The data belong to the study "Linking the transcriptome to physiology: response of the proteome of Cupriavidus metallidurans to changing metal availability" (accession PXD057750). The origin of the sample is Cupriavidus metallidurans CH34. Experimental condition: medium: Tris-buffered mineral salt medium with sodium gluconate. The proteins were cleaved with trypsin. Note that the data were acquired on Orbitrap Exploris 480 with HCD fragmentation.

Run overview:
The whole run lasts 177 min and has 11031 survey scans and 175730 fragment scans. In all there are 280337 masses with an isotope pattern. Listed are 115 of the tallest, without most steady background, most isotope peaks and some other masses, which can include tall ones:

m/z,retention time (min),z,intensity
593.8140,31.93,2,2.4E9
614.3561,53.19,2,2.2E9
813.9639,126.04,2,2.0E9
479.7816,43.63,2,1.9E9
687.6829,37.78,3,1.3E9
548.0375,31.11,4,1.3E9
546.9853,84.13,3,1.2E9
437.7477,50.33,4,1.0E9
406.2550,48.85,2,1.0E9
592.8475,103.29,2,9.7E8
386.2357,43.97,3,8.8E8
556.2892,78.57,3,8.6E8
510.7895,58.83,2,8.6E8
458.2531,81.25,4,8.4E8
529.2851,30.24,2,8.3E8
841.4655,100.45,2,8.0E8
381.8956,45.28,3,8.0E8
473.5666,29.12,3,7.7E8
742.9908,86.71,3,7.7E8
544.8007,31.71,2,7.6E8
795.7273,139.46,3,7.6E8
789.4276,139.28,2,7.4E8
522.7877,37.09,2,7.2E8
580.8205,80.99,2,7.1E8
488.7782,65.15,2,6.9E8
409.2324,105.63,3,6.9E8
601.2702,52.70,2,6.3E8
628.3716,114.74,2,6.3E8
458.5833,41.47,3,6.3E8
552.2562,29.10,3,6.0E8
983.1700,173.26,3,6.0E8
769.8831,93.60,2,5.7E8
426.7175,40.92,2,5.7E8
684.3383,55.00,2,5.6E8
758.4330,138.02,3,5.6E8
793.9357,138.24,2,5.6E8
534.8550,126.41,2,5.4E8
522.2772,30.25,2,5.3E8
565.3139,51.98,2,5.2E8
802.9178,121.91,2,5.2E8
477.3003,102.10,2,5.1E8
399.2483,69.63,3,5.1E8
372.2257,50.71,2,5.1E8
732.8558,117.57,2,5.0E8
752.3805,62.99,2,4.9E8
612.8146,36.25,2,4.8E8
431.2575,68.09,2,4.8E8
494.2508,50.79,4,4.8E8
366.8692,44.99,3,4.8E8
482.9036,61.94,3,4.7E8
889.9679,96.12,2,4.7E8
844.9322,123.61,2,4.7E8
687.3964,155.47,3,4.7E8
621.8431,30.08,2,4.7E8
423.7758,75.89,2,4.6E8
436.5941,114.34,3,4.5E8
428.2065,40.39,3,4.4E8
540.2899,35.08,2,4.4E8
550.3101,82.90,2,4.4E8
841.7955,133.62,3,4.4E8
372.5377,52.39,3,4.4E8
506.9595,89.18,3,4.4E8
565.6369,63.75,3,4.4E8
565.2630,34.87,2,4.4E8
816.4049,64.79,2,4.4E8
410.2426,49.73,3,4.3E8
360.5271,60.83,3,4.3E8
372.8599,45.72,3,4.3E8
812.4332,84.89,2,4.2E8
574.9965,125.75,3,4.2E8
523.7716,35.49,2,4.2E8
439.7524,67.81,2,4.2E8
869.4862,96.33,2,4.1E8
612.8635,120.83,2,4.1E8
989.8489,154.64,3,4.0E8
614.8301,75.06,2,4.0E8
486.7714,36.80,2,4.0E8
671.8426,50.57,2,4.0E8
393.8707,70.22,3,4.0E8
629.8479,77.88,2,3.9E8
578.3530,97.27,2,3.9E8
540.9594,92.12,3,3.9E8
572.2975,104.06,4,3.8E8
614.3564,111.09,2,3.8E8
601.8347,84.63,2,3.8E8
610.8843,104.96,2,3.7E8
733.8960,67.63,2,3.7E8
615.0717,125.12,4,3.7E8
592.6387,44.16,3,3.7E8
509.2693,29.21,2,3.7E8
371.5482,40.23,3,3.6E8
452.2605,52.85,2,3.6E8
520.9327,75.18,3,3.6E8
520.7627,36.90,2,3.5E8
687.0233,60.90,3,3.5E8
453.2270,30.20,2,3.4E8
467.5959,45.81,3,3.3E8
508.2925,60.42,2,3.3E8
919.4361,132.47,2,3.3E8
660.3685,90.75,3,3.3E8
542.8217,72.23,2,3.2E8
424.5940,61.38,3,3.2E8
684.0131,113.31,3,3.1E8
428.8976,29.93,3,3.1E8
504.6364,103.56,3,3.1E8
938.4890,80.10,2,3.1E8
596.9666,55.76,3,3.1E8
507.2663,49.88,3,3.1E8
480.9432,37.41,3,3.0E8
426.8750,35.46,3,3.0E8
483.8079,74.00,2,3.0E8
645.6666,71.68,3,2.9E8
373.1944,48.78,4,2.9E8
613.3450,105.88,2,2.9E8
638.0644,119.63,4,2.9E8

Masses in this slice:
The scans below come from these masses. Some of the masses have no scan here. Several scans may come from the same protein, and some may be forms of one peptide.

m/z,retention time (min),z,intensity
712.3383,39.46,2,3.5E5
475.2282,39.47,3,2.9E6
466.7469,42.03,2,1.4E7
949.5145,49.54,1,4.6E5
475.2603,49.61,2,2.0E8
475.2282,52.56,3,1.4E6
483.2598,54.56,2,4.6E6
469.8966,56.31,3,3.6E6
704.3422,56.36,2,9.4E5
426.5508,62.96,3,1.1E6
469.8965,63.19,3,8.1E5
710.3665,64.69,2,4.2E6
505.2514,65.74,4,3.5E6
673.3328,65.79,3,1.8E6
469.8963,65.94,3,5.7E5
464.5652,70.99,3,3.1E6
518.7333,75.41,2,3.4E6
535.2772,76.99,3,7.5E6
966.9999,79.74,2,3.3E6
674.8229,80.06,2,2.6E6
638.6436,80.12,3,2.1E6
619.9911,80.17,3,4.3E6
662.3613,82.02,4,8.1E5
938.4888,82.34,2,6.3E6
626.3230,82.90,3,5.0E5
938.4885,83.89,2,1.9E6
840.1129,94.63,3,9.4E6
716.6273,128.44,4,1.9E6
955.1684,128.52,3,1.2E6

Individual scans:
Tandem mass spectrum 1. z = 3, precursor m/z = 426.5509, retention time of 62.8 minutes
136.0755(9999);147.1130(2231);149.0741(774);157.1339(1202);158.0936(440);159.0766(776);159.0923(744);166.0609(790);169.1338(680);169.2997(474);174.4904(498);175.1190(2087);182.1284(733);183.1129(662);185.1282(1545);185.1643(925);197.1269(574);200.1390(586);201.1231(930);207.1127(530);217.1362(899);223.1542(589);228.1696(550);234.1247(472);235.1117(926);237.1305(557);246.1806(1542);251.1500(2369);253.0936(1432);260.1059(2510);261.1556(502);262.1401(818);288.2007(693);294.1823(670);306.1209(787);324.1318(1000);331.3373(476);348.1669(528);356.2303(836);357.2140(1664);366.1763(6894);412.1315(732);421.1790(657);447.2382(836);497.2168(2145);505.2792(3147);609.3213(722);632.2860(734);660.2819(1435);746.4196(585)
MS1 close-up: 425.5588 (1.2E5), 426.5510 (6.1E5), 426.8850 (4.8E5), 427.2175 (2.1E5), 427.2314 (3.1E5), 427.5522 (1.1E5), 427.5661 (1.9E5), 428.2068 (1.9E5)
Peak identities: imm Y 136.0755, y1 147.1130, a2 223.1542, y2-H2O 228.1696, y2 246.1806, b2 251.1500, int(HD) 253.0936, int(MQ) 260.1059, b3-H2O 348.1669, y3-H2O 356.2303, y3-NH3 357.2140, b3 366.1763, b4 497.2168, y4 505.2792, a5 632.2860, b5 660.2819
Possible sequences:
#1 IHDMYLMQVK 0.99

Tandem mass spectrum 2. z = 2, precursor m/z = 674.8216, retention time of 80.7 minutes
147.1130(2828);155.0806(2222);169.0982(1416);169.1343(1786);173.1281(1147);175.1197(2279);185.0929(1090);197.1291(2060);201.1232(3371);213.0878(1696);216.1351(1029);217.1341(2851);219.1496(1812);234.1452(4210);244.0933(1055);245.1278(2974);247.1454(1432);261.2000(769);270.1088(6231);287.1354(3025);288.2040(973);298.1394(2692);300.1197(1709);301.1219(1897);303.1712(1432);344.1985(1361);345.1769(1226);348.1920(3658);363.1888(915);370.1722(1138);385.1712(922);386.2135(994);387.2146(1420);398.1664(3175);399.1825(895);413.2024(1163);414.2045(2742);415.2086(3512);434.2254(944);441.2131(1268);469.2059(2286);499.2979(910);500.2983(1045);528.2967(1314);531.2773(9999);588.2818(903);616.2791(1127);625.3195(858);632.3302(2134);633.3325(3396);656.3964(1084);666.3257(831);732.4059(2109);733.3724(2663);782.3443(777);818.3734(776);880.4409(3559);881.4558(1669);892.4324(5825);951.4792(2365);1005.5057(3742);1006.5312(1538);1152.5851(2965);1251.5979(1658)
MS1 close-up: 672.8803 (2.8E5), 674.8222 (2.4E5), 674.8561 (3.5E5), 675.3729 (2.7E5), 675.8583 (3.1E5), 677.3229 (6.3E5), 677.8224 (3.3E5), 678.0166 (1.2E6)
Peak identities: y1 147.1130, b2 155.0806, y2-H2O 216.1351, y2 234.1452, b3 270.1088, int(PAE) 298.1394, y3-H2O 345.1769, y3 363.1888, a4 370.1722, int(PAES) 385.1712, b4 398.1664, y4 434.2254, a5 441.2131, b5 469.2059, y5 531.2773, a6 588.2818, b6 616.2791, y6 632.3302, y7 733.3724, b8 818.3734, y8 880.4409, y9 951.4792, y12 1251.5979
Possible sequences:
#1 PGDQAFTTPAESK 0.99

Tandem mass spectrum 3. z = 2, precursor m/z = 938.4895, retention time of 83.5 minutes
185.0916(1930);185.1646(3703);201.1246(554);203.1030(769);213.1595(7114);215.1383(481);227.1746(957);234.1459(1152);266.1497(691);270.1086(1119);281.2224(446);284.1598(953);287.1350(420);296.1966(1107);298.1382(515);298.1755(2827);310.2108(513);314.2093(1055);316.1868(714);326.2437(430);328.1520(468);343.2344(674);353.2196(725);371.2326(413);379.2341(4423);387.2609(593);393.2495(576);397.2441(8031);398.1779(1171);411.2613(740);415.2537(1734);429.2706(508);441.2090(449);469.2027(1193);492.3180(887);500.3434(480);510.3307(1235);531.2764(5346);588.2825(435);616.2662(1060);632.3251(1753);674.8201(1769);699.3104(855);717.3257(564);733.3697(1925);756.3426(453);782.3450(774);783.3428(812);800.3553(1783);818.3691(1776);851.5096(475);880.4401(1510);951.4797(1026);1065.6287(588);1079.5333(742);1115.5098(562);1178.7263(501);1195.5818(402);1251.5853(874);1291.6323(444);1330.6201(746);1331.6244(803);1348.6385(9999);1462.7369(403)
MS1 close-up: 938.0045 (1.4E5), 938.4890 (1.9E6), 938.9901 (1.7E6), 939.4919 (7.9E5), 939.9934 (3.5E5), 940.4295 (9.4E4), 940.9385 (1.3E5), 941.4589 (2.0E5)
Relative to scan 2, the neutral mass is about 527.34 Da heavier. Shared peaks include scan 2's y2, y5, y6, y7, y8, y9 and y12.
Peak identities: int(TT-H2O) 185.0916, a2 185.1646, int(VT) 201.1246, int(TT) 203.1030, b2 213.1595, int(TI) 215.1383, y2 234.1459, int(PGD) 270.1086, b3-H2O 296.1966, int(PAE) 298.1382, int(TTI-H2O) 298.1755, b3 314.2093, int(TTI) 316.1868, a4 387.2609, b4-H2O 397.2441, b4 415.2537, int(PGDQA) 469.2027, b5-H2O 510.3307, y5 531.2764, y6 632.3251, y13++ 674.8201, y7 733.3697, y8 880.4401, y9 951.4797, y10 1079.5333, y12 1251.5853, y13-H2O 1330.6201, y13-NH3 1331.6244, y13 1348.6385
Possible sequences:
#1 IVTTIPGDQAFTTPAESK 0.99

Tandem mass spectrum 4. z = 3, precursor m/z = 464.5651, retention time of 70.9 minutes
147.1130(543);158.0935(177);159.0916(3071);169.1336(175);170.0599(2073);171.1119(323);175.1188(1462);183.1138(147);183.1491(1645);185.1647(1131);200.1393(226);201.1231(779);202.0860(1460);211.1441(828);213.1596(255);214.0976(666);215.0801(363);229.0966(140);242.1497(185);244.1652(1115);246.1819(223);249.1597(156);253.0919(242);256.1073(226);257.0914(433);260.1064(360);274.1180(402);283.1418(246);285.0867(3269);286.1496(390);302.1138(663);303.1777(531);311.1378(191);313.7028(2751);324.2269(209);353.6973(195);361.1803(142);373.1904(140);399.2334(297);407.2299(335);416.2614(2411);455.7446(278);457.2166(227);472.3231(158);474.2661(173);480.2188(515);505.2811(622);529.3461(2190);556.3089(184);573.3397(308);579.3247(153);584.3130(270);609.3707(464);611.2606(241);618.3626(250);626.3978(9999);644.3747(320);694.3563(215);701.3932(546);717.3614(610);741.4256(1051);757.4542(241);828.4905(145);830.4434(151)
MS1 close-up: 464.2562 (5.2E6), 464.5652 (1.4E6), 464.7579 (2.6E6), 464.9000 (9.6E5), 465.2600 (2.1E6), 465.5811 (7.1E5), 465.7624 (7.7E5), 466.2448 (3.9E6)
Relative to scan 1, this peptide measures about 114.04 Da heavier. The peaks in common include scan 1's y1, y2 and y4. Shifted by that mass: scan 1's b3 to 480.2188 (b4 here), b4 to 611.2606 (b5 here).
Peak identities: y1 147.1130, a2 200.1393, y2 246.1819, b4 480.2188, y4 505.2811, b5 611.2606, y5 618.3626
Possible sequences:
#1 NIHDMYLMQVK 0.90
Likely co-fragmented peptide: RGEIGALDYLQR/3 at m/z 464.25, with y1 175.1188, y2 303.1777, y3 416.2614, y4 579.3247, b6 584.3130, y5 694.3563

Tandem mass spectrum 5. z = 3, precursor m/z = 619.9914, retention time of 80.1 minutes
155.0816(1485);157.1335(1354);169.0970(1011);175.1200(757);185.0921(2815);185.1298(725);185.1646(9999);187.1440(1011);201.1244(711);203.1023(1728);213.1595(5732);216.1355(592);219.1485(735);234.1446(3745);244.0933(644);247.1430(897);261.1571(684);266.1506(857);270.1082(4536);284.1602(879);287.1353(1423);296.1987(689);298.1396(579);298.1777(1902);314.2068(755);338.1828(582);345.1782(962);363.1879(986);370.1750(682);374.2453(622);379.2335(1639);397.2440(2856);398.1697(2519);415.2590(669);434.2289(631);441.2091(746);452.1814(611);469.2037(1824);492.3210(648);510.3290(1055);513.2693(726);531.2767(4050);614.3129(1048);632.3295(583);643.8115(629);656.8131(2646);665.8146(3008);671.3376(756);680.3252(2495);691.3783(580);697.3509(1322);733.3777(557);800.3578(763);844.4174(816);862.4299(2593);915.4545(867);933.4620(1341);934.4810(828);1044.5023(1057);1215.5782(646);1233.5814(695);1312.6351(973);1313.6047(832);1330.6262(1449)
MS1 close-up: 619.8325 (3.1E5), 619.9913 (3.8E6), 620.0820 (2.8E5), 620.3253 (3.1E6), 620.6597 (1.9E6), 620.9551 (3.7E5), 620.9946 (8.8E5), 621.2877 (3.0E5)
Peak identities: no ion series assigned
Possible sequences: not identified

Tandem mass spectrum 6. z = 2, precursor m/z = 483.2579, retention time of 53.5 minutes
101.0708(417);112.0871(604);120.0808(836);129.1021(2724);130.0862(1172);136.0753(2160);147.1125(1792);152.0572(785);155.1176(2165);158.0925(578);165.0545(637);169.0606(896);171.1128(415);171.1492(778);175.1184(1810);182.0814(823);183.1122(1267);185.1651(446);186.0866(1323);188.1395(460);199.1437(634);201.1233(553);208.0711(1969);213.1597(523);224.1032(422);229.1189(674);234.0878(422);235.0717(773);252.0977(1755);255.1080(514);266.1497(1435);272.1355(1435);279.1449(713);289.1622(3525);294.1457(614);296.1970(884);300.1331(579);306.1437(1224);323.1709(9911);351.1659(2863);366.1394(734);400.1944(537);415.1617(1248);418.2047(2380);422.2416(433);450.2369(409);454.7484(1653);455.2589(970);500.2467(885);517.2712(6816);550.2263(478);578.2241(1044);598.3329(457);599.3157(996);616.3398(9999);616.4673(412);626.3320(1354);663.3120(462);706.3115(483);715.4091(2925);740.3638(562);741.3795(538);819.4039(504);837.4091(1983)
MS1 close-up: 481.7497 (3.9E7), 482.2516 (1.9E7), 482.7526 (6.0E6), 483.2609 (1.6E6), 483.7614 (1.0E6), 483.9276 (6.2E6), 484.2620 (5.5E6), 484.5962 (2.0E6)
Peak identities: y1-H2O 129.1021, y1-NH3 130.0862, imm Y 136.0753, y1 147.1125, b4++ 272.1355, b5 706.3115, y5 740.3638, b6 819.4039, y6 837.4091
Possible sequences:
#1 KPW(+15.99)DYLK 0.40

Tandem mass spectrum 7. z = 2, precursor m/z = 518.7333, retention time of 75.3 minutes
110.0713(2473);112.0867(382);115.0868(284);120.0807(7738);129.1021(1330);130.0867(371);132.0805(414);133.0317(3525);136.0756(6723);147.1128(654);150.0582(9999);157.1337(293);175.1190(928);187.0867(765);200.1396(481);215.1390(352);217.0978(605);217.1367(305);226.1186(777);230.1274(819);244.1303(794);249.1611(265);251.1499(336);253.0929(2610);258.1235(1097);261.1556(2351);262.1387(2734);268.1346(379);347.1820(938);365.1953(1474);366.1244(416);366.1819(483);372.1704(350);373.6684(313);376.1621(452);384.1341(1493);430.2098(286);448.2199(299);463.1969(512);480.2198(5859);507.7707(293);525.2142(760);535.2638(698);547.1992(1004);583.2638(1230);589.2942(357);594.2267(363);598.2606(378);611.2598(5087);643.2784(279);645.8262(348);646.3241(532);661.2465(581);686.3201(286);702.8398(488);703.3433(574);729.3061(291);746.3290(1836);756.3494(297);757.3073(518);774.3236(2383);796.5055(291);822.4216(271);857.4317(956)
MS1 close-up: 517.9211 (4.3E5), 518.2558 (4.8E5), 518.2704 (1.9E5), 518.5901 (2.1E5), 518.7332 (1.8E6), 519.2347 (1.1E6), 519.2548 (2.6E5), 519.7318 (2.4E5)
Against scan 4, this peptide measures about 355.22 Da lighter. Recurring here: that scan's b4 and b5. Moved by the same mass: scan 4's y4 to 150.0582 (y1 here).
Peak identities: imm H 110.0713, imm Y 136.0756, y1 150.0582, a2 200.1396, int(IH) 251.1499, int(HD) 253.0929, b3-H2O 347.1820, b3 365.1953, int(HDM) 384.1341, b4-NH3 463.1969, b4 480.2198, int(HDMY) 547.1992, a5 583.2638, b5 611.2598, a6 746.3290, b6 774.3236
Possible sequences:
#1 NIHDMYLM 0.95

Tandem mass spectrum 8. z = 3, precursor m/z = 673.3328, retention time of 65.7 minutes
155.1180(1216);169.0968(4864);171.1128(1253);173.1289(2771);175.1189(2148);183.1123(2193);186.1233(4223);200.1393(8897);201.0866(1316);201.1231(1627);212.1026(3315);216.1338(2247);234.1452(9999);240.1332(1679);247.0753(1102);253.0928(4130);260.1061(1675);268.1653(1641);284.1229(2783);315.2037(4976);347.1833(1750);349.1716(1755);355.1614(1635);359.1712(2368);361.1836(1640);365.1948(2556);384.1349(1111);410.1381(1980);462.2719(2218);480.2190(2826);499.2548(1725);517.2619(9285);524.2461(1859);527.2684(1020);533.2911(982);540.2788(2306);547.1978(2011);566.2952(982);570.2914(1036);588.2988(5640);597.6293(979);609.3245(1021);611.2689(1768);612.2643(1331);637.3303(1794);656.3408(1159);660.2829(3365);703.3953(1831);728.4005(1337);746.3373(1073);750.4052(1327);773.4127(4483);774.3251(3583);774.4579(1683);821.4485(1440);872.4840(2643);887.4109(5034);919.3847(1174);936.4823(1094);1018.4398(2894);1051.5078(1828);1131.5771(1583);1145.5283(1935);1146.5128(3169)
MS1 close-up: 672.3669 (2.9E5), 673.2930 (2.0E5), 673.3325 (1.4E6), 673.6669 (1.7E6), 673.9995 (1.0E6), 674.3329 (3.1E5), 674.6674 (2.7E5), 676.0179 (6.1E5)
Relative to scan 4, the neutral mass is about 626.30 Da heavier. Shared peaks include scan 4's b4 and b5. Shifted by that mass: scan 4's y1 to 773.4127 (y7 here), y2 to 872.4840 (y8 here), y4 to 1131.5771 (y10 here).
Peak identities: int(AP) 169.0968, a2 200.1393, y2-H2O 216.1338, y2 234.1452, int(APA) 240.1332, int(DM) 247.0753, int(HD) 253.0928, int(MQ) 260.1061, int(PAD) 284.1229, b3-H2O 347.1833, y3 349.1716, int(APAD) 355.1614, b3 365.1948, int(HDM) 384.1349, int(DMY) 410.1381, b4 480.2190, y5-H2O 499.2548, y5 517.2619, int(HDMY) 547.1978, y10++ 566.2952, y6-H2O 570.2914, y6 588.2988, b5 611.2689, y7 773.4127, b6 774.3251, y8 872.4840, b7 887.4109, b8 1018.4398, y10 1131.5771, b9 1146.5128
Possible sequences:
#1 NIHDMYLMQVK(+57.02)APADSK 0.90

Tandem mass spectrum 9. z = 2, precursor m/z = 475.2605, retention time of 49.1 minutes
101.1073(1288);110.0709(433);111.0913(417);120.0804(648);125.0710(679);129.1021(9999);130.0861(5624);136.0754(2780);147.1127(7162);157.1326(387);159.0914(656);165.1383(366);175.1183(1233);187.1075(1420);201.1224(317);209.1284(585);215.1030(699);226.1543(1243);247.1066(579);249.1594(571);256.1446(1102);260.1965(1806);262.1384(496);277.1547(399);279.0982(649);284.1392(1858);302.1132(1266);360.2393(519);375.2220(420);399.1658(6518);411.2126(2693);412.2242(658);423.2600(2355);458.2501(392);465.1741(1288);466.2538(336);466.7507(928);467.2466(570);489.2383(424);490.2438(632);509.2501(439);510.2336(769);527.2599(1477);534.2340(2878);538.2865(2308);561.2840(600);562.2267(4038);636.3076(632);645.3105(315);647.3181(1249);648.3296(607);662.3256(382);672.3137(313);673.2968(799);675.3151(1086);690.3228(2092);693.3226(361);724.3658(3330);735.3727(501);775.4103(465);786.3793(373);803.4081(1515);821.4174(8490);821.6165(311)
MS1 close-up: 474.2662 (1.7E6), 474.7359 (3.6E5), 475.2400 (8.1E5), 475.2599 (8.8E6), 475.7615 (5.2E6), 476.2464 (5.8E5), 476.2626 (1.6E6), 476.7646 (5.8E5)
Peak identities: a1 101.1073, y1-H2O 129.1021, y1-NH3 130.0861, imm Y 136.0754, y1 147.1127, imm W 159.0914, b2-NH3 209.1284, b2 226.1543, int(YL-CO) 249.1594, int(PW-CO) 256.1446, y2 260.1965, int(YL) 277.1547, int(DY) 279.0982, int(PW) 284.1392, int(WD) 302.1132, int(PWD) 399.1658, y6++ 411.2126, y3 423.2600, int(WDY) 465.1741, precursor-H2O++ 466.2538, precursor-NH3++ 466.7507, b4-H2O 509.2501, b4-NH3 510.2336, b4 527.2599, y4 538.2865, int(PWDY) 562.2267, a5 662.3256, b5-H2O 672.3137, b5-NH3 673.2968, int(PWDYL) 675.3151, b5 690.3228, y5 724.3658, a6 775.4103, b6-NH3 786.3793, b6 803.4081, y6 821.4174
Possible sequences:
#1 KPWDYLK 0.99

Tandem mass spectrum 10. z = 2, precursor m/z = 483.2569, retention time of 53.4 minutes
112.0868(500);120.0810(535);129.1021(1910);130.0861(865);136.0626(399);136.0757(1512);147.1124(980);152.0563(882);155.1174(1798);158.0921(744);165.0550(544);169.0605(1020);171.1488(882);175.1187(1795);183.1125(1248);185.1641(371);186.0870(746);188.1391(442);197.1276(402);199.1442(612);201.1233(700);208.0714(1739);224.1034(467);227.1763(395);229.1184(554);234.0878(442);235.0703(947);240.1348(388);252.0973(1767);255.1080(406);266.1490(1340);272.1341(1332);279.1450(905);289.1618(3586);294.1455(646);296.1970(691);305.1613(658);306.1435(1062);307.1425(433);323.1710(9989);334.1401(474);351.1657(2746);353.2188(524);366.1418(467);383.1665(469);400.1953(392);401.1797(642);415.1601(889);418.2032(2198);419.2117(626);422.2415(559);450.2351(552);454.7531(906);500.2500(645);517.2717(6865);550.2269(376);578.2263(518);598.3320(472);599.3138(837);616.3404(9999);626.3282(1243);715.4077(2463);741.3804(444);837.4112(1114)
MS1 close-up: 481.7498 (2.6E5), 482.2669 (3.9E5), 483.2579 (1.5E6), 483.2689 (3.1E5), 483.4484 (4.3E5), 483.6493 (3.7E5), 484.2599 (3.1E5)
Peak identities: no ion series assigned
Possible sequences: unidentified

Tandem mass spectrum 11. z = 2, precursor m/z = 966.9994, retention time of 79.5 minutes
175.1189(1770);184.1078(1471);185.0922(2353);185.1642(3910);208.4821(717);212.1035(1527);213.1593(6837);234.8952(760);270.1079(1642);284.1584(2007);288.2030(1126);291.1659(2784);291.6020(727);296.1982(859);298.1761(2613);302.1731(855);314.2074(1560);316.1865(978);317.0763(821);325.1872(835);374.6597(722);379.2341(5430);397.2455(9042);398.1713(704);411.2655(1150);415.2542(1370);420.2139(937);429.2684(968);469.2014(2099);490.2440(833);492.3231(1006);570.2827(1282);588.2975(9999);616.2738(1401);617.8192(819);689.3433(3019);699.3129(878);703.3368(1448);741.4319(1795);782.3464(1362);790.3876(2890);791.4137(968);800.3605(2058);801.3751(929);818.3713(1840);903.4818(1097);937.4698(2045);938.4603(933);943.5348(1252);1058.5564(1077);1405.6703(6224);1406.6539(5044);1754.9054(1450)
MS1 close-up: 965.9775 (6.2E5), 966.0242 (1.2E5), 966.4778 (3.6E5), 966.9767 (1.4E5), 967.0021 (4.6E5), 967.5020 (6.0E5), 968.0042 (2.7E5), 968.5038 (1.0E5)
Compared with scan 3, the neutral mass is about 57.02 Da heavier. Shared peaks include that scan's b2, b3 and b4. Moved by the same mass: scan 3's y2 to 291.1659, y5 to 588.2975, y6 to 689.3433, y7 to 790.3876, y8 to 937.4698.
Peak identities: a2 185.1642, b2 213.1593, int(PGD) 270.1079, int(VTT-H2O) 284.1584, y2 291.1659, b3-H2O 296.1982, int(TTI-H2O) 298.1761, int(VTT) 302.1731, b3 314.2074, int(TTI) 316.1865, b4-H2O 397.2455, b4 415.2542, y3 420.2139, int(PGDQA) 469.2014, y5-H2O 570.2827, y5 588.2975, int(PGDQAF) 616.2738, y6 689.3433, y13++ 703.3368, y7 790.3876, y8 937.4698, y13 1405.6703
Possible sequences:
#1 IVTTIPGDQAFTTPAESK(+57.02) 0.70

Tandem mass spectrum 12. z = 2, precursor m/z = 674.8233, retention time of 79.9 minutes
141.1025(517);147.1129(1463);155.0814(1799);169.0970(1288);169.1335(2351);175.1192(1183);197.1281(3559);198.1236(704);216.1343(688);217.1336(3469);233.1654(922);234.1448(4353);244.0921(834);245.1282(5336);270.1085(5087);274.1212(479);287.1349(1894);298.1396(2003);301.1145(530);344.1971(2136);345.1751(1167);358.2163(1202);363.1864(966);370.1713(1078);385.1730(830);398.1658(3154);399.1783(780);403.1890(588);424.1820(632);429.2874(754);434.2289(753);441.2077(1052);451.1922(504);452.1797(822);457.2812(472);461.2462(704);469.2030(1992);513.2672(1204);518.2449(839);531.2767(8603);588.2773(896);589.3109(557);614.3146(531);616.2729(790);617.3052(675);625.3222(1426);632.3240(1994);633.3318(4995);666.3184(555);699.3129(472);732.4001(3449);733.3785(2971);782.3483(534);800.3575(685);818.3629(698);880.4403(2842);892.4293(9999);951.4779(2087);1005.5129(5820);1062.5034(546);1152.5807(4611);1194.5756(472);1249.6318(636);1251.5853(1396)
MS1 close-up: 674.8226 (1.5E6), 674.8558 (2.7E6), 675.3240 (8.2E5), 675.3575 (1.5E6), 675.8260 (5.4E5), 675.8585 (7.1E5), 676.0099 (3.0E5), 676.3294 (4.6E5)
The same precursor as scan 2. Shared peaks include that scan's y3, y4, y5, y6, y7, y8, y9 and y12.
Peak identities: int(PA-CO) 141.1025, y1 147.1129, b2 155.0814, int(PA) 169.0970, y2-H2O 216.1343, y2 234.1448, int(DQ) 244.0921, b3 270.1085, int(PAE) 298.1396, int(GDQ) 301.1145, y3-H2O 345.1751, y3 363.1864, a4 370.1713, int(PAES) 385.1730, b4 398.1658, y4 434.2289, a5 441.2077, b5-H2O 451.1922, b5-NH3 452.1797, b5 469.2030, y5-H2O 513.2672, y5 531.2767, a6 588.2773, y6-H2O 614.3146, b6 616.2729, y6 632.3240, b7-H2O 699.3129, y7 733.3785, b8-H2O 800.3575, b8 818.3629, y8 880.4403, y9 951.4779, y10-NH3 1062.5034, y12 1251.5853
Possible sequences:
#1 PGDQAFTTPAESK 0.99

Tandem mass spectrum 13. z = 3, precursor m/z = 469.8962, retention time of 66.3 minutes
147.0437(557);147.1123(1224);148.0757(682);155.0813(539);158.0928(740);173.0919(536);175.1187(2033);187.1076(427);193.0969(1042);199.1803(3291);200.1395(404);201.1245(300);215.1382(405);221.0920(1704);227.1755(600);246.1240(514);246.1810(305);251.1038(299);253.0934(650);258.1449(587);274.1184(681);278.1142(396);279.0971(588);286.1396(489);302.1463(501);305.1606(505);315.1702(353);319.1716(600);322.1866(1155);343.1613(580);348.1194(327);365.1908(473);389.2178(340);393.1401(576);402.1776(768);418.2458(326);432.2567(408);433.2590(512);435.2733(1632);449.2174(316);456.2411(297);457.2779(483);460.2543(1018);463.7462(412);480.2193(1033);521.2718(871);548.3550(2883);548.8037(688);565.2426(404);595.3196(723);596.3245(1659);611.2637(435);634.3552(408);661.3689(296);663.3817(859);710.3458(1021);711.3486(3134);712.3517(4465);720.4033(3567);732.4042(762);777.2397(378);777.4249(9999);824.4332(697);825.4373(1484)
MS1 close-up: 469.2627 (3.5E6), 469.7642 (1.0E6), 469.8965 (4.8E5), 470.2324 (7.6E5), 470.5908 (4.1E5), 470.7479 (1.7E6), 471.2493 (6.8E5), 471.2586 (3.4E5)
Compared with scan 4, the neutral mass is about 15.99 Da heavier. Shared peaks include scan 4's b4, b5, y1 and y2. Shifted by that mass: that scan's y4 to 521.2718, y5 to 634.3552.
Peak identities: y1 147.1123, a2 200.1395, y2 246.1810, b3 365.1908, y4-CH4SO 457.2779, b4 480.2193, y4 521.2718, b5 611.2637, y5 634.3552
Possible sequences:
#1 NIHDMYLM(+15.99)QVK 0.90
Likely co-fragmented peptide: YGGDIIFR/2 at m/z 470.75, with y1 175.1187, b2 221.0920, b3 278.1142, y2 322.1866, b4 393.1401, y3 435.2733, y4 548.3550, y5 663.3817, y6 720.4033, y7 777.4249

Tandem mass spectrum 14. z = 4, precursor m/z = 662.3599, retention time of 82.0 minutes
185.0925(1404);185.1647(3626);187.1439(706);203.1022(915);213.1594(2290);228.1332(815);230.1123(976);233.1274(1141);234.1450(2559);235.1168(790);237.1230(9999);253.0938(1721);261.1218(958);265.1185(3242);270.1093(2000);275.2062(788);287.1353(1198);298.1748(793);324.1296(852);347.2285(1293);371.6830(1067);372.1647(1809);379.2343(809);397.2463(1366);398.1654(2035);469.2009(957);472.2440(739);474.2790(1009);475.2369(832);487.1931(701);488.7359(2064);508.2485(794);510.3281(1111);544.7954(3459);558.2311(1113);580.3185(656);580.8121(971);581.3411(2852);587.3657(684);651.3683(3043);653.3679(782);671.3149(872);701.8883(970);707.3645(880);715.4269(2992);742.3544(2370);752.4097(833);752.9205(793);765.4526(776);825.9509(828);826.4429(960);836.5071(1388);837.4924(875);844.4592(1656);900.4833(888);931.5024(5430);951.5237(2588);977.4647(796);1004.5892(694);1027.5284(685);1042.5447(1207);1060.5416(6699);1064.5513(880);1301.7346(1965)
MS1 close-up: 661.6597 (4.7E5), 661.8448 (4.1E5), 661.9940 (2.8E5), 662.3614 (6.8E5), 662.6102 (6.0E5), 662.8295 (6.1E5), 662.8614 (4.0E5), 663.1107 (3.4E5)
Peak identities: a2 185.1647, b2 213.1594, y2 275.2062, b4-H2O 397.2463, b5-H2O 510.3281, y11++ 651.3683, y12++ 701.8883, y6-NH3 715.4269, y13++ 752.4097, y14++ 825.9509, y8 1004.5892, y11 1301.7346
Possible sequences:
#1 IVTTIPGDQAFTTPAESK(+57.02)C(+57.02)ALLKK 0.35

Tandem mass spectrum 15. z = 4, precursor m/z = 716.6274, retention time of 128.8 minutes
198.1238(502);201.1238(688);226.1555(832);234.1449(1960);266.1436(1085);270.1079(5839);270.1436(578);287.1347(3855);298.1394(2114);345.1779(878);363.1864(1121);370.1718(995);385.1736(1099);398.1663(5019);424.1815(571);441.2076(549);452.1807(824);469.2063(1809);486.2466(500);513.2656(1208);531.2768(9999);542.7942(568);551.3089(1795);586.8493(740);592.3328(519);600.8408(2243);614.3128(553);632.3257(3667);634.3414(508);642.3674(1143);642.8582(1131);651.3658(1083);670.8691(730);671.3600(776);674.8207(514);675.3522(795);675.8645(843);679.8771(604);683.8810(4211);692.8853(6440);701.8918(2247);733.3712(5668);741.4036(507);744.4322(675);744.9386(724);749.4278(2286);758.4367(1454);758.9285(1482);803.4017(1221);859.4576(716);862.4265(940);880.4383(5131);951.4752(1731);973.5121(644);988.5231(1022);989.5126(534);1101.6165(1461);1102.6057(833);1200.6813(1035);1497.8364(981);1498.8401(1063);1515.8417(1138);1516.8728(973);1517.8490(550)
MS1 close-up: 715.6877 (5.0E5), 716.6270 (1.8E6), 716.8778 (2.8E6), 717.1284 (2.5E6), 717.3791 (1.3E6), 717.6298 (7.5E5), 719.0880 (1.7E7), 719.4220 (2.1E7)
Compared with scan 3, the neutral mass is about 987.52 Da heavier. Recurring here: that scan's y2, y5, y6, y7, y8, y9 and y13++. Moved by the same mass: scan 3's b2 to 1200.6813 (b9 here).
Peak identities: int(VT) 201.1238, b2 226.1555, y2 234.1449, y5++ 266.1436, int(PGD) 270.1079, int(TPA) 270.1436, int(PAE) 298.1394, y3-H2O 345.1779, y3 363.1864, int(PAES) 385.1736, int(PGDQ) 398.1663, int(PGDQA) 469.2063, b7-NH3++ 486.2466, y5-H2O 513.2656, y5 531.2768, b8-NH3++ 542.7942, b8++ 551.3089, b9-NH3++ 592.3328, b9++ 600.8408, y6-H2O 614.3128, y6 632.3257, b10-H2O++ 642.3674, b10-NH3++ 642.8582, b10++ 651.3658, y13++ 674.8207, b11-H2O++ 692.8853, b11++ 701.8918, y7 733.3712, b12-H2O++ 749.4278, b12++ 758.4367, b6 803.4017, y8-H2O 862.4265, y8 880.4383, y9 951.4752, b7 988.5231, b8 1101.6165, b9 1200.6813, b12-H2O 1497.8364, b12-NH3 1498.8401, b12 1515.8417
Possible sequences:
#1 KPWDYLK(+57.02)IVTTIPGDQAFTTPAESK 0.85

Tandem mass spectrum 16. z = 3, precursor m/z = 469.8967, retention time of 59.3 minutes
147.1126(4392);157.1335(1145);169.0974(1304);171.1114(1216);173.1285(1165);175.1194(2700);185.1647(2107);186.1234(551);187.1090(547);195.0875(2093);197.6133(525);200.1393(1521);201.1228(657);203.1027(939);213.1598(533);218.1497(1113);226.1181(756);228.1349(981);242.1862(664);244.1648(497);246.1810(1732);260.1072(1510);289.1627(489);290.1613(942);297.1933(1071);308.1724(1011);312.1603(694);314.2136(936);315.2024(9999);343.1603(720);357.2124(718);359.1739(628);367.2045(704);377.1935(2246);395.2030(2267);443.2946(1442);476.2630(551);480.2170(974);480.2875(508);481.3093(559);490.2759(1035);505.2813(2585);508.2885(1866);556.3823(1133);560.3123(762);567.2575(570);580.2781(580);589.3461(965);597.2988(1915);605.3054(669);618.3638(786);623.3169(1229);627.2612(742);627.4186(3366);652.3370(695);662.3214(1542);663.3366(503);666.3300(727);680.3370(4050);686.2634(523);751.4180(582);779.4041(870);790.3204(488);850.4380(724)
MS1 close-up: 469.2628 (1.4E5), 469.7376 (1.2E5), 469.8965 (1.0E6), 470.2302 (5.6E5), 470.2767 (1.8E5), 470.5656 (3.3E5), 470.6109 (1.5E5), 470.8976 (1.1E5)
The same precursor as scan 13, but 7 min earlier. A modification may sit on another residue here, which would move the fragments between the two sites. Recurring here: that scan's b4, y1 and y2.
Peak identities: y1 147.1126, a2 200.1393, b2 228.1349, y2 246.1810, y3-NH3 357.2124, b4 480.2170, y4 505.2813, y5 618.3638, b5 627.2612, b6 790.3204
Possible sequences:
#1 NIHDM(+15.99)YLMQVK 0.99
Likely co-fragmented peptide: HGLSLDGVALKPAK/3 at m/z 469.28, with b2 195.0875, y2 218.1497, b3 308.1724, y3 315.2024, b4 395.2030, y4 443.2946, b5 508.2885, y5 556.3823, b6 623.3169, y6 627.4186, b7 680.3370, b8 779.4041, b9 850.4380

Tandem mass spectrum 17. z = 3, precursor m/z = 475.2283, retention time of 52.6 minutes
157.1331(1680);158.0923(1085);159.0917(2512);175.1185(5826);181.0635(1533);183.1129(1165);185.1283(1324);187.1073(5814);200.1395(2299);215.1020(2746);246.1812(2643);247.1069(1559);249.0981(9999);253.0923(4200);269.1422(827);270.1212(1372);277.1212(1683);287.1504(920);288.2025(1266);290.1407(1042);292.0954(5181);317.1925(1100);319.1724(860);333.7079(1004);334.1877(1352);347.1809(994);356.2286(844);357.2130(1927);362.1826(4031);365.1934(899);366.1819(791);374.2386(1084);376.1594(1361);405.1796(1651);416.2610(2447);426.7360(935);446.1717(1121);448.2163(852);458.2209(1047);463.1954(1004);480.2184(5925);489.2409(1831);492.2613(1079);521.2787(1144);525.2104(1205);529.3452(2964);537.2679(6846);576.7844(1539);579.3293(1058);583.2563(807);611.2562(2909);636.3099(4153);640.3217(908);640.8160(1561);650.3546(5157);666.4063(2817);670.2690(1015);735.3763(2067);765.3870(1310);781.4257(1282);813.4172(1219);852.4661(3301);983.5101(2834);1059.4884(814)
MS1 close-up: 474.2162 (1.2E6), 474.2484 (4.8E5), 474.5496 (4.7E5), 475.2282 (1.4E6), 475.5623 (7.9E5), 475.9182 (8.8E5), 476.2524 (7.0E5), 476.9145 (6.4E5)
Compared with scan 16, the neutral mass is about 15.99 Da heavier. Recurring here: scan 16's b4 and y2. Moved by the same mass: that scan's y4 to 521.2787.
Peak identities: a2 200.1395, y2 246.1812, b3-H2O 347.1809, y3-H2O 356.2286, y3-NH3 357.2130, b3 365.1934, y3 374.2386, b4-NH3 463.1954, b4 480.2184, y4 521.2787, y8 1059.4884
Possible sequences:
#1 NIHDM(+15.99)YLM(+15.99)QVK 0.90
Likely co-fragmented peptide: KQWMADHLQLR/3 at m/z 475.92, with y1 175.1185, y2 288.2025, y3 416.2610, y4 529.3452, y5 666.4063, y7 852.4661, y8 983.5101

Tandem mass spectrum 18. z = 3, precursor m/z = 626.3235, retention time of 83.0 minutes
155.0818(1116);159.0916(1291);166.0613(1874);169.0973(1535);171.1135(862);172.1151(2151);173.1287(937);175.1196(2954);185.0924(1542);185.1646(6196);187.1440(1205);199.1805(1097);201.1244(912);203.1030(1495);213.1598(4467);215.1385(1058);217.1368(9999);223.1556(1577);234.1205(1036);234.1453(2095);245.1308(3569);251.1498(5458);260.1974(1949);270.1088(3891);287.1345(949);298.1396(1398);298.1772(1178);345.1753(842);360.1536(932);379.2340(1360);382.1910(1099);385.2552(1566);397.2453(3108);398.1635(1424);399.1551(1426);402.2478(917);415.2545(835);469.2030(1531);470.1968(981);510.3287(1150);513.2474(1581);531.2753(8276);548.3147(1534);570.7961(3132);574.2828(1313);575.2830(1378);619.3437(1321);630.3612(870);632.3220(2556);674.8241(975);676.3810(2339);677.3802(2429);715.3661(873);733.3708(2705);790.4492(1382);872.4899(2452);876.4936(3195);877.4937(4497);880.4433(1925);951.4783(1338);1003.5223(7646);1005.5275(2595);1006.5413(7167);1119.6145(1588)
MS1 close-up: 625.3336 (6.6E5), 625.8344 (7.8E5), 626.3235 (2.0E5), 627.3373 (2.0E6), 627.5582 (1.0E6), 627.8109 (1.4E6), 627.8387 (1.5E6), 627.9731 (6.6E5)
Compared with scan 3, the neutral mass is about 0.98 Da heavier. Shared peaks include that scan's b2, b4, y2, y5, y6, y7, y8 and y9.
Peak identities: a2 185.1646, b2 213.1598, y2 234.1453, int(PGD) 270.1088, int(PAE) 298.1396, y3-H2O 345.1753, b4-H2O 397.2453, b4 415.2545, b5-H2O 510.3287, y5 531.2753, y6 632.3220, y7-H2O 715.3661, y7 733.3708, y8 880.4433, y9 951.4783
Possible sequences:
#1 IVTTIPGDQ(+0.98)AFTTPAESK 0.60
#2 IVTTIPGDQAFTTPAESK as its M+1 isotope 0.30
Deamidation and a 13C precursor both add about 1 Da.

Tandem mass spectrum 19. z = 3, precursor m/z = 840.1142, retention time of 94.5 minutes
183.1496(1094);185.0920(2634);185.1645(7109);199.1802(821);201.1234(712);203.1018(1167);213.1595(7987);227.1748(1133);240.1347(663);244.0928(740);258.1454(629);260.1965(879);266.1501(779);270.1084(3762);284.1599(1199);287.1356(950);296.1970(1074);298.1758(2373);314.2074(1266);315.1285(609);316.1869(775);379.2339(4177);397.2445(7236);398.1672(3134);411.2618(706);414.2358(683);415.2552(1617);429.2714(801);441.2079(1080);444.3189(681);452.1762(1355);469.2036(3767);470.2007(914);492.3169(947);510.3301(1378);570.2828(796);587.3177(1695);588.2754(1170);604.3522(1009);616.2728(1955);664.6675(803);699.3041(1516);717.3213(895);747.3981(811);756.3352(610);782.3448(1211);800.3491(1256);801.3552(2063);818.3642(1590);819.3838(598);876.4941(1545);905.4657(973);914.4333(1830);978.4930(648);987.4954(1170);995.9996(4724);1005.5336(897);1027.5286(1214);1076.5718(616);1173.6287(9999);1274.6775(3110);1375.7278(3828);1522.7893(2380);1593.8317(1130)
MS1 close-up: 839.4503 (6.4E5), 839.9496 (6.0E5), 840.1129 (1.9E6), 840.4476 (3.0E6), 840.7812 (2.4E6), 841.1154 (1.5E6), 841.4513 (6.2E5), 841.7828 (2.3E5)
Compared with scan 3, the neutral mass is about 642.36 Da heavier. The peaks in common include that scan's b2, b3 and b4. Shifted by that mass: scan 3's y2 to 876.4941 (y7 here), y5 to 1173.6287 (y10 here), y6 to 1274.6775 (y11 here), y7 to 1375.7278 (y12 here), y8 to 1522.7893 (y13 here).
Peak identities: int(TT-H2O) 185.0920, a2 185.1645, int(LL-CO) 199.1802, int(VT) 201.1234, int(TT) 203.1018, b2 213.1595, int(LL) 227.1748, int(DQ) 244.0928, y2 260.1965, int(PGD) 270.1084, b3-H2O 296.1970, int(TTI-H2O) 298.1758, b3 314.2074, int(DQA) 315.1285, int(TTI) 316.1869, b4-H2O 397.2445, int(PGDQ) 398.1672, b4 415.2552, y4 444.3189, int(PGDQA) 469.2036, b5-H2O 510.3301, y10++ 587.3177, y5 604.3522, int(PGDQAF) 616.2728, y7 876.4941, y18++ 995.9996, y8 1005.5336, y9 1076.5718, y10 1173.6287, y11 1274.6775, y12 1375.7278, y13 1522.7893, y14 1593.8317
Possible sequences:
#1 IVTTIPGDQAFTTPAESK(+57.02)C(+57.02)ALLK 0.75

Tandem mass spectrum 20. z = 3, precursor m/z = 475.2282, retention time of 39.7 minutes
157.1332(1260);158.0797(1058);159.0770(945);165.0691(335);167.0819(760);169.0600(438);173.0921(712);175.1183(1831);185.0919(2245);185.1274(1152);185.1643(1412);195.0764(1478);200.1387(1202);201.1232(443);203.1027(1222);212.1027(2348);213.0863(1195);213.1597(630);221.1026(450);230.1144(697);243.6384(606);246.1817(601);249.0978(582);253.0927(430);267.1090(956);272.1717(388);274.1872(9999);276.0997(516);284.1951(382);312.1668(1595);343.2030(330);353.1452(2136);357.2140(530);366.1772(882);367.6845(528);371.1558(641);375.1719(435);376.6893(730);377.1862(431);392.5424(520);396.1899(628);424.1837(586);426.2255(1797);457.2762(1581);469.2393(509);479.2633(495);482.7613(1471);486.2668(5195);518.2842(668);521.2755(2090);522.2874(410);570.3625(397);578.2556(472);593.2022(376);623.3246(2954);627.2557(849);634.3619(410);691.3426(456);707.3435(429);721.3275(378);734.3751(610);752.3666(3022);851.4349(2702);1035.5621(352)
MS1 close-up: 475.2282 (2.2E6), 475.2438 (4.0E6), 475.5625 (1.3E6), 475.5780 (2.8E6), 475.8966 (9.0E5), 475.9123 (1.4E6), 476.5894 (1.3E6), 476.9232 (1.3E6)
Relative to scan 16, this peptide measures about 15.99 Da heavier. The peaks in common include that scan's b5 and y2. Shifted by that mass: scan 16's y4 to 521.2755, y5 to 634.3619.
Peak identities: a2 200.1387, y2 246.1817, y3-NH3 357.2140, y4-CH4SO 457.2762, y4 521.2755, y5-CH4SO 570.3625, b5 627.2557, y5 634.3619
Possible sequences:
#1 NIHDM(+15.99)YLM(+15.99)QVK 0.90

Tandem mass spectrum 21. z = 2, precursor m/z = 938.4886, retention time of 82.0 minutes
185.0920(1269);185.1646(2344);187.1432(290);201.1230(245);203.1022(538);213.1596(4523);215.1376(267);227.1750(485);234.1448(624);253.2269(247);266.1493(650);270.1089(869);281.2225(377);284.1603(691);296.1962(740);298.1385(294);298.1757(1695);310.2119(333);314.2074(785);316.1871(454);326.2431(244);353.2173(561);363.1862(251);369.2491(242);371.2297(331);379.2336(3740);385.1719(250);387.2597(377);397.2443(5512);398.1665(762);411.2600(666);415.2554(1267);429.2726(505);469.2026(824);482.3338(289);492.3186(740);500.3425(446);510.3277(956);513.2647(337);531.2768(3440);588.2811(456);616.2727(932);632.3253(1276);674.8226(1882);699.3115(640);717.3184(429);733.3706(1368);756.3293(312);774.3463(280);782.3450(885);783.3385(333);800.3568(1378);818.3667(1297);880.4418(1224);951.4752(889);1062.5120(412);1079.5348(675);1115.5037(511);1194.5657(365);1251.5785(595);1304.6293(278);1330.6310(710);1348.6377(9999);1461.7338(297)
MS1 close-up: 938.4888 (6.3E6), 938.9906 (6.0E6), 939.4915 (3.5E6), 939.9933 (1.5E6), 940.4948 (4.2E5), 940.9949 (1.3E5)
Same precursor as scan 3, but 2 min earlier. Shared peaks include that scan's y6, y7, y8, y9, y10, y12, y13 and y13++.
Peak identities: int(TT-H2O) 185.0920, a2 185.1646, int(TI-CO) 187.1432, int(VT) 201.1230, int(TT) 203.1022, b2 213.1596, int(TI) 215.1376, y2 234.1448, int(PGD) 270.1089, b3-H2O 296.1962, int(PAE) 298.1385, int(TTI-H2O) 298.1757, b3 314.2074, int(TTI) 316.1871, y3 363.1862, int(PAES) 385.1719, a4 387.2597, b4-H2O 397.2443, int(PGDQ) 398.1665, b4 415.2554, int(PGDQA) 469.2026, b5-H2O 510.3277, y5-H2O 513.2647, y5 531.2768, int(PGDQAF) 616.2727, y6 632.3253, y13++ 674.8226, y7 733.3706, y8 880.4418, y9 951.4752, y10-NH3 1062.5120, y10 1079.5348, y11 1194.5657, y12 1251.5785, y13-H2O 1330.6310, y13 1348.6377, y14 1461.7338
Possible sequences:
#1 IVTTIPGDQAFTTPAESK 0.99

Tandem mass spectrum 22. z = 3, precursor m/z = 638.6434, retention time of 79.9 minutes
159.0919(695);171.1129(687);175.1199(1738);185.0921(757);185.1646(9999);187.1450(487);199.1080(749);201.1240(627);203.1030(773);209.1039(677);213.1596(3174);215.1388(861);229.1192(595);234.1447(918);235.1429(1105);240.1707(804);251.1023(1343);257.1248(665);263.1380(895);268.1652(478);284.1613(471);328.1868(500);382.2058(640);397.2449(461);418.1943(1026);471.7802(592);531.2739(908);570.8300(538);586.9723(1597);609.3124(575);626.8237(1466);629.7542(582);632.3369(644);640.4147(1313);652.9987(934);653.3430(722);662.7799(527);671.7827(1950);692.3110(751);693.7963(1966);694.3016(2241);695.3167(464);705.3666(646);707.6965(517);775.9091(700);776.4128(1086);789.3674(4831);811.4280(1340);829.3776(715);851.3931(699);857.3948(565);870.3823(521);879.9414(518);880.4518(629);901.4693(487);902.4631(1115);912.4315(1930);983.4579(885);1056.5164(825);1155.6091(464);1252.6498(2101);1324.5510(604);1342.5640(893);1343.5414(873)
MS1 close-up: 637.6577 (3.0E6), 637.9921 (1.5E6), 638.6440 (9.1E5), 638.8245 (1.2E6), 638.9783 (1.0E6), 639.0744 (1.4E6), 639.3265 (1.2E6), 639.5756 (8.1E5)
Peak identities: a2 185.1646, y4-NH3++ 209.1039, b2 213.1596, y2 234.1447, int(IPG) 268.1652, b4-H2O 397.2449, y5 531.2739, y6 632.3369, y13++ 693.7963, y13++ 13C 694.3016, y16++ 851.3931, y8 880.4518
Possible sequences:
#1 IVTTIPGDQAFTTPAESK plus a calcium ion in place of two protons (+37.947 Da), site not determined 0.40

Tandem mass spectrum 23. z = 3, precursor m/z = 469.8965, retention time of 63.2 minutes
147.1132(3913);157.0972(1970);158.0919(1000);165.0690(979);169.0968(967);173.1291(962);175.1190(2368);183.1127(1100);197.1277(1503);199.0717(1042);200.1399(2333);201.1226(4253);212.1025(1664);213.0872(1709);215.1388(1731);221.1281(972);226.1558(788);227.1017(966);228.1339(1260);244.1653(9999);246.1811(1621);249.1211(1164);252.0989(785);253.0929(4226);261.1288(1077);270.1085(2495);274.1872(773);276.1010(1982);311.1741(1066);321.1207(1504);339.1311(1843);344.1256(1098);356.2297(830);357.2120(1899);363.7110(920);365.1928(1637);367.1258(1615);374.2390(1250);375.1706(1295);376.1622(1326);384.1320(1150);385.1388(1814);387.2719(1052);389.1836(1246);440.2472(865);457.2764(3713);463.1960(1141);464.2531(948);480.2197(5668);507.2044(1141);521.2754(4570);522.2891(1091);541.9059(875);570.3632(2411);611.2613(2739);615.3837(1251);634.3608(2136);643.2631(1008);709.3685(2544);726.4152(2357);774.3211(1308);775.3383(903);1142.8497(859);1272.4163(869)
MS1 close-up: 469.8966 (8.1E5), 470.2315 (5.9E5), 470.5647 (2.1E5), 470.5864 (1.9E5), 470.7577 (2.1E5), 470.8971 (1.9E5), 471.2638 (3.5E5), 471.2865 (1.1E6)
Same precursor as scan 16, but 4 min later. A modification may sit on another residue here, which would move the fragments between the two sites. Recurring here: that scan's b2, b4, y1 and y2.
Peak identities: y1 147.1132, a2 200.1399, b2 228.1339, y2 246.1811, y3-H2O 356.2297, y3-NH3 357.2120, b3 365.1928, y3 374.2390, int(M(+15.99)QV) 375.1706, int(HDM) 384.1320, int(LM(+15.99)Q) 389.1836, y4-CH4SO 457.2764, b4-NH3 463.1960, b4 480.2197, y4 521.2754, y5-CH4SO 570.3632, b5 611.2613, y5 634.3608, b6 774.3211
Possible sequences:
#1 NIHDMYLM(+15.99)QVK 0.99

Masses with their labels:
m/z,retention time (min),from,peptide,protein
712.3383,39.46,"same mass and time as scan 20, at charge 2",NIHDM(+15.99)YLM(+15.99)QVK,"ABC-type transporter, periplasmic component (Q1LHI6)"
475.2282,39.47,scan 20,NIHDM(+15.99)YLM(+15.99)QVK,"ABC-type transporter, periplasmic component (Q1LHI6)"
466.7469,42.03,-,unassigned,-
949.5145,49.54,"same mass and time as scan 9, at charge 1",KPWDYLK,"ABC-type transporter, periplasmic component (Q1LHI6)"
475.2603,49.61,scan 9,KPWDYLK,"ABC-type transporter, periplasmic component (Q1LHI6)"
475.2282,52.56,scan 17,NIHDM(+15.99)YLM(+15.99)QVK,"ABC-type transporter, periplasmic component (Q1LHI6)"
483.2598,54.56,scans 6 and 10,KPW(+15.99)DYLK (only a guess),"ABC-type transporter, periplasmic component (Q1LHI6), if the peptide is right"
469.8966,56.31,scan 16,NIHDM(+15.99)YLMQVK,"ABC-type transporter, periplasmic component (Q1LHI6)"
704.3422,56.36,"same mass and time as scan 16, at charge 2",NIHDM(+15.99)YLMQVK,"ABC-type transporter, periplasmic component (Q1LHI6)"
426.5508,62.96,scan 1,IHDMYLMQVK,"ABC-type transporter, periplasmic component (Q1LHI6)"
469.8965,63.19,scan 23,NIHDMYLM(+15.99)QVK,"ABC-type transporter, periplasmic component (Q1LHI6)"
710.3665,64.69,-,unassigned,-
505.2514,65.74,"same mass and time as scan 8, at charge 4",NIHDMYLMQVK(+57.02)APADSK,"ABC-type transporter, periplasmic component (Q1LHI6)"
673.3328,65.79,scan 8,NIHDMYLMQVK(+57.02)APADSK,"ABC-type transporter, periplasmic component (Q1LHI6)"
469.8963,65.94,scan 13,NIHDMYLM(+15.99)QVK,"ABC-type transporter, periplasmic component (Q1LHI6)"
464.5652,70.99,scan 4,NIHDMYLMQVK,"ABC-type transporter, periplasmic component (Q1LHI6)"
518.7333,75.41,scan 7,NIHDMYLM,"ABC-type transporter, periplasmic component (Q1LHI6)"
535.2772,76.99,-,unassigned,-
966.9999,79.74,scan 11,IVTTIPGDQAFTTPAESK(+57.02) (uncertain),"ABC-type transporter, periplasmic component (Q1LHI6), if the peptide is right"
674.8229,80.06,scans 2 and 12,PGDQAFTTPAESK,"ABC-type transporter, periplasmic component (Q1LHI6)"
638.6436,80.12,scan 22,"IVTTIPGDQAFTTPAESK plus a calcium ion in place of two protons (+37.947 Da), site not determined (only a guess)","ABC-type transporter, periplasmic component (Q1LHI6), if the peptide is right"
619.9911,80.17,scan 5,unassigned,-
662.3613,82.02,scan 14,IVTTIPGDQAFTTPAESK(+57.02)C(+57.02)ALLKK (only a guess),"ABC-type transporter, periplasmic component (Q1LHI6), if the peptide is right"
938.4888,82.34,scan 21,IVTTIPGDQAFTTPAESK,"ABC-type transporter, periplasmic component (Q1LHI6)"
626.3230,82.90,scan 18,IVTTIPGDQ(+0.98)AFTTPAESK (uncertain),"ABC-type transporter, periplasmic component (Q1LHI6)"
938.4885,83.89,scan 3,IVTTIPGDQAFTTPAESK,"ABC-type transporter, periplasmic component (Q1LHI6)"
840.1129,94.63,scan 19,IVTTIPGDQAFTTPAESK(+57.02)C(+57.02)ALLK (uncertain),"ABC-type transporter, periplasmic component (Q1LHI6), if the peptide is right"
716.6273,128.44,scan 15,KPWDYLK(+57.02)IVTTIPGDQAFTTPAESK,"ABC-type transporter, periplasmic component (Q1LHI6)"
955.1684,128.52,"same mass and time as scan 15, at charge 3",KPWDYLK(+57.02)IVTTIPGDQAFTTPAESK,"ABC-type transporter, periplasmic component (Q1LHI6)"

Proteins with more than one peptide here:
- Scans 1, 2, 3, 4, 7, 8, 9, 12, 13, 15, 16, 17, 18, 20, 21 and 23: 8 peptides of ABC-type transporter, periplasmic component (Rmet_3518, Q1LHI6). These scans cover residues 355-396 of its 402 residues. Scans 6, 11, 14, 19 and 22 may belong here too.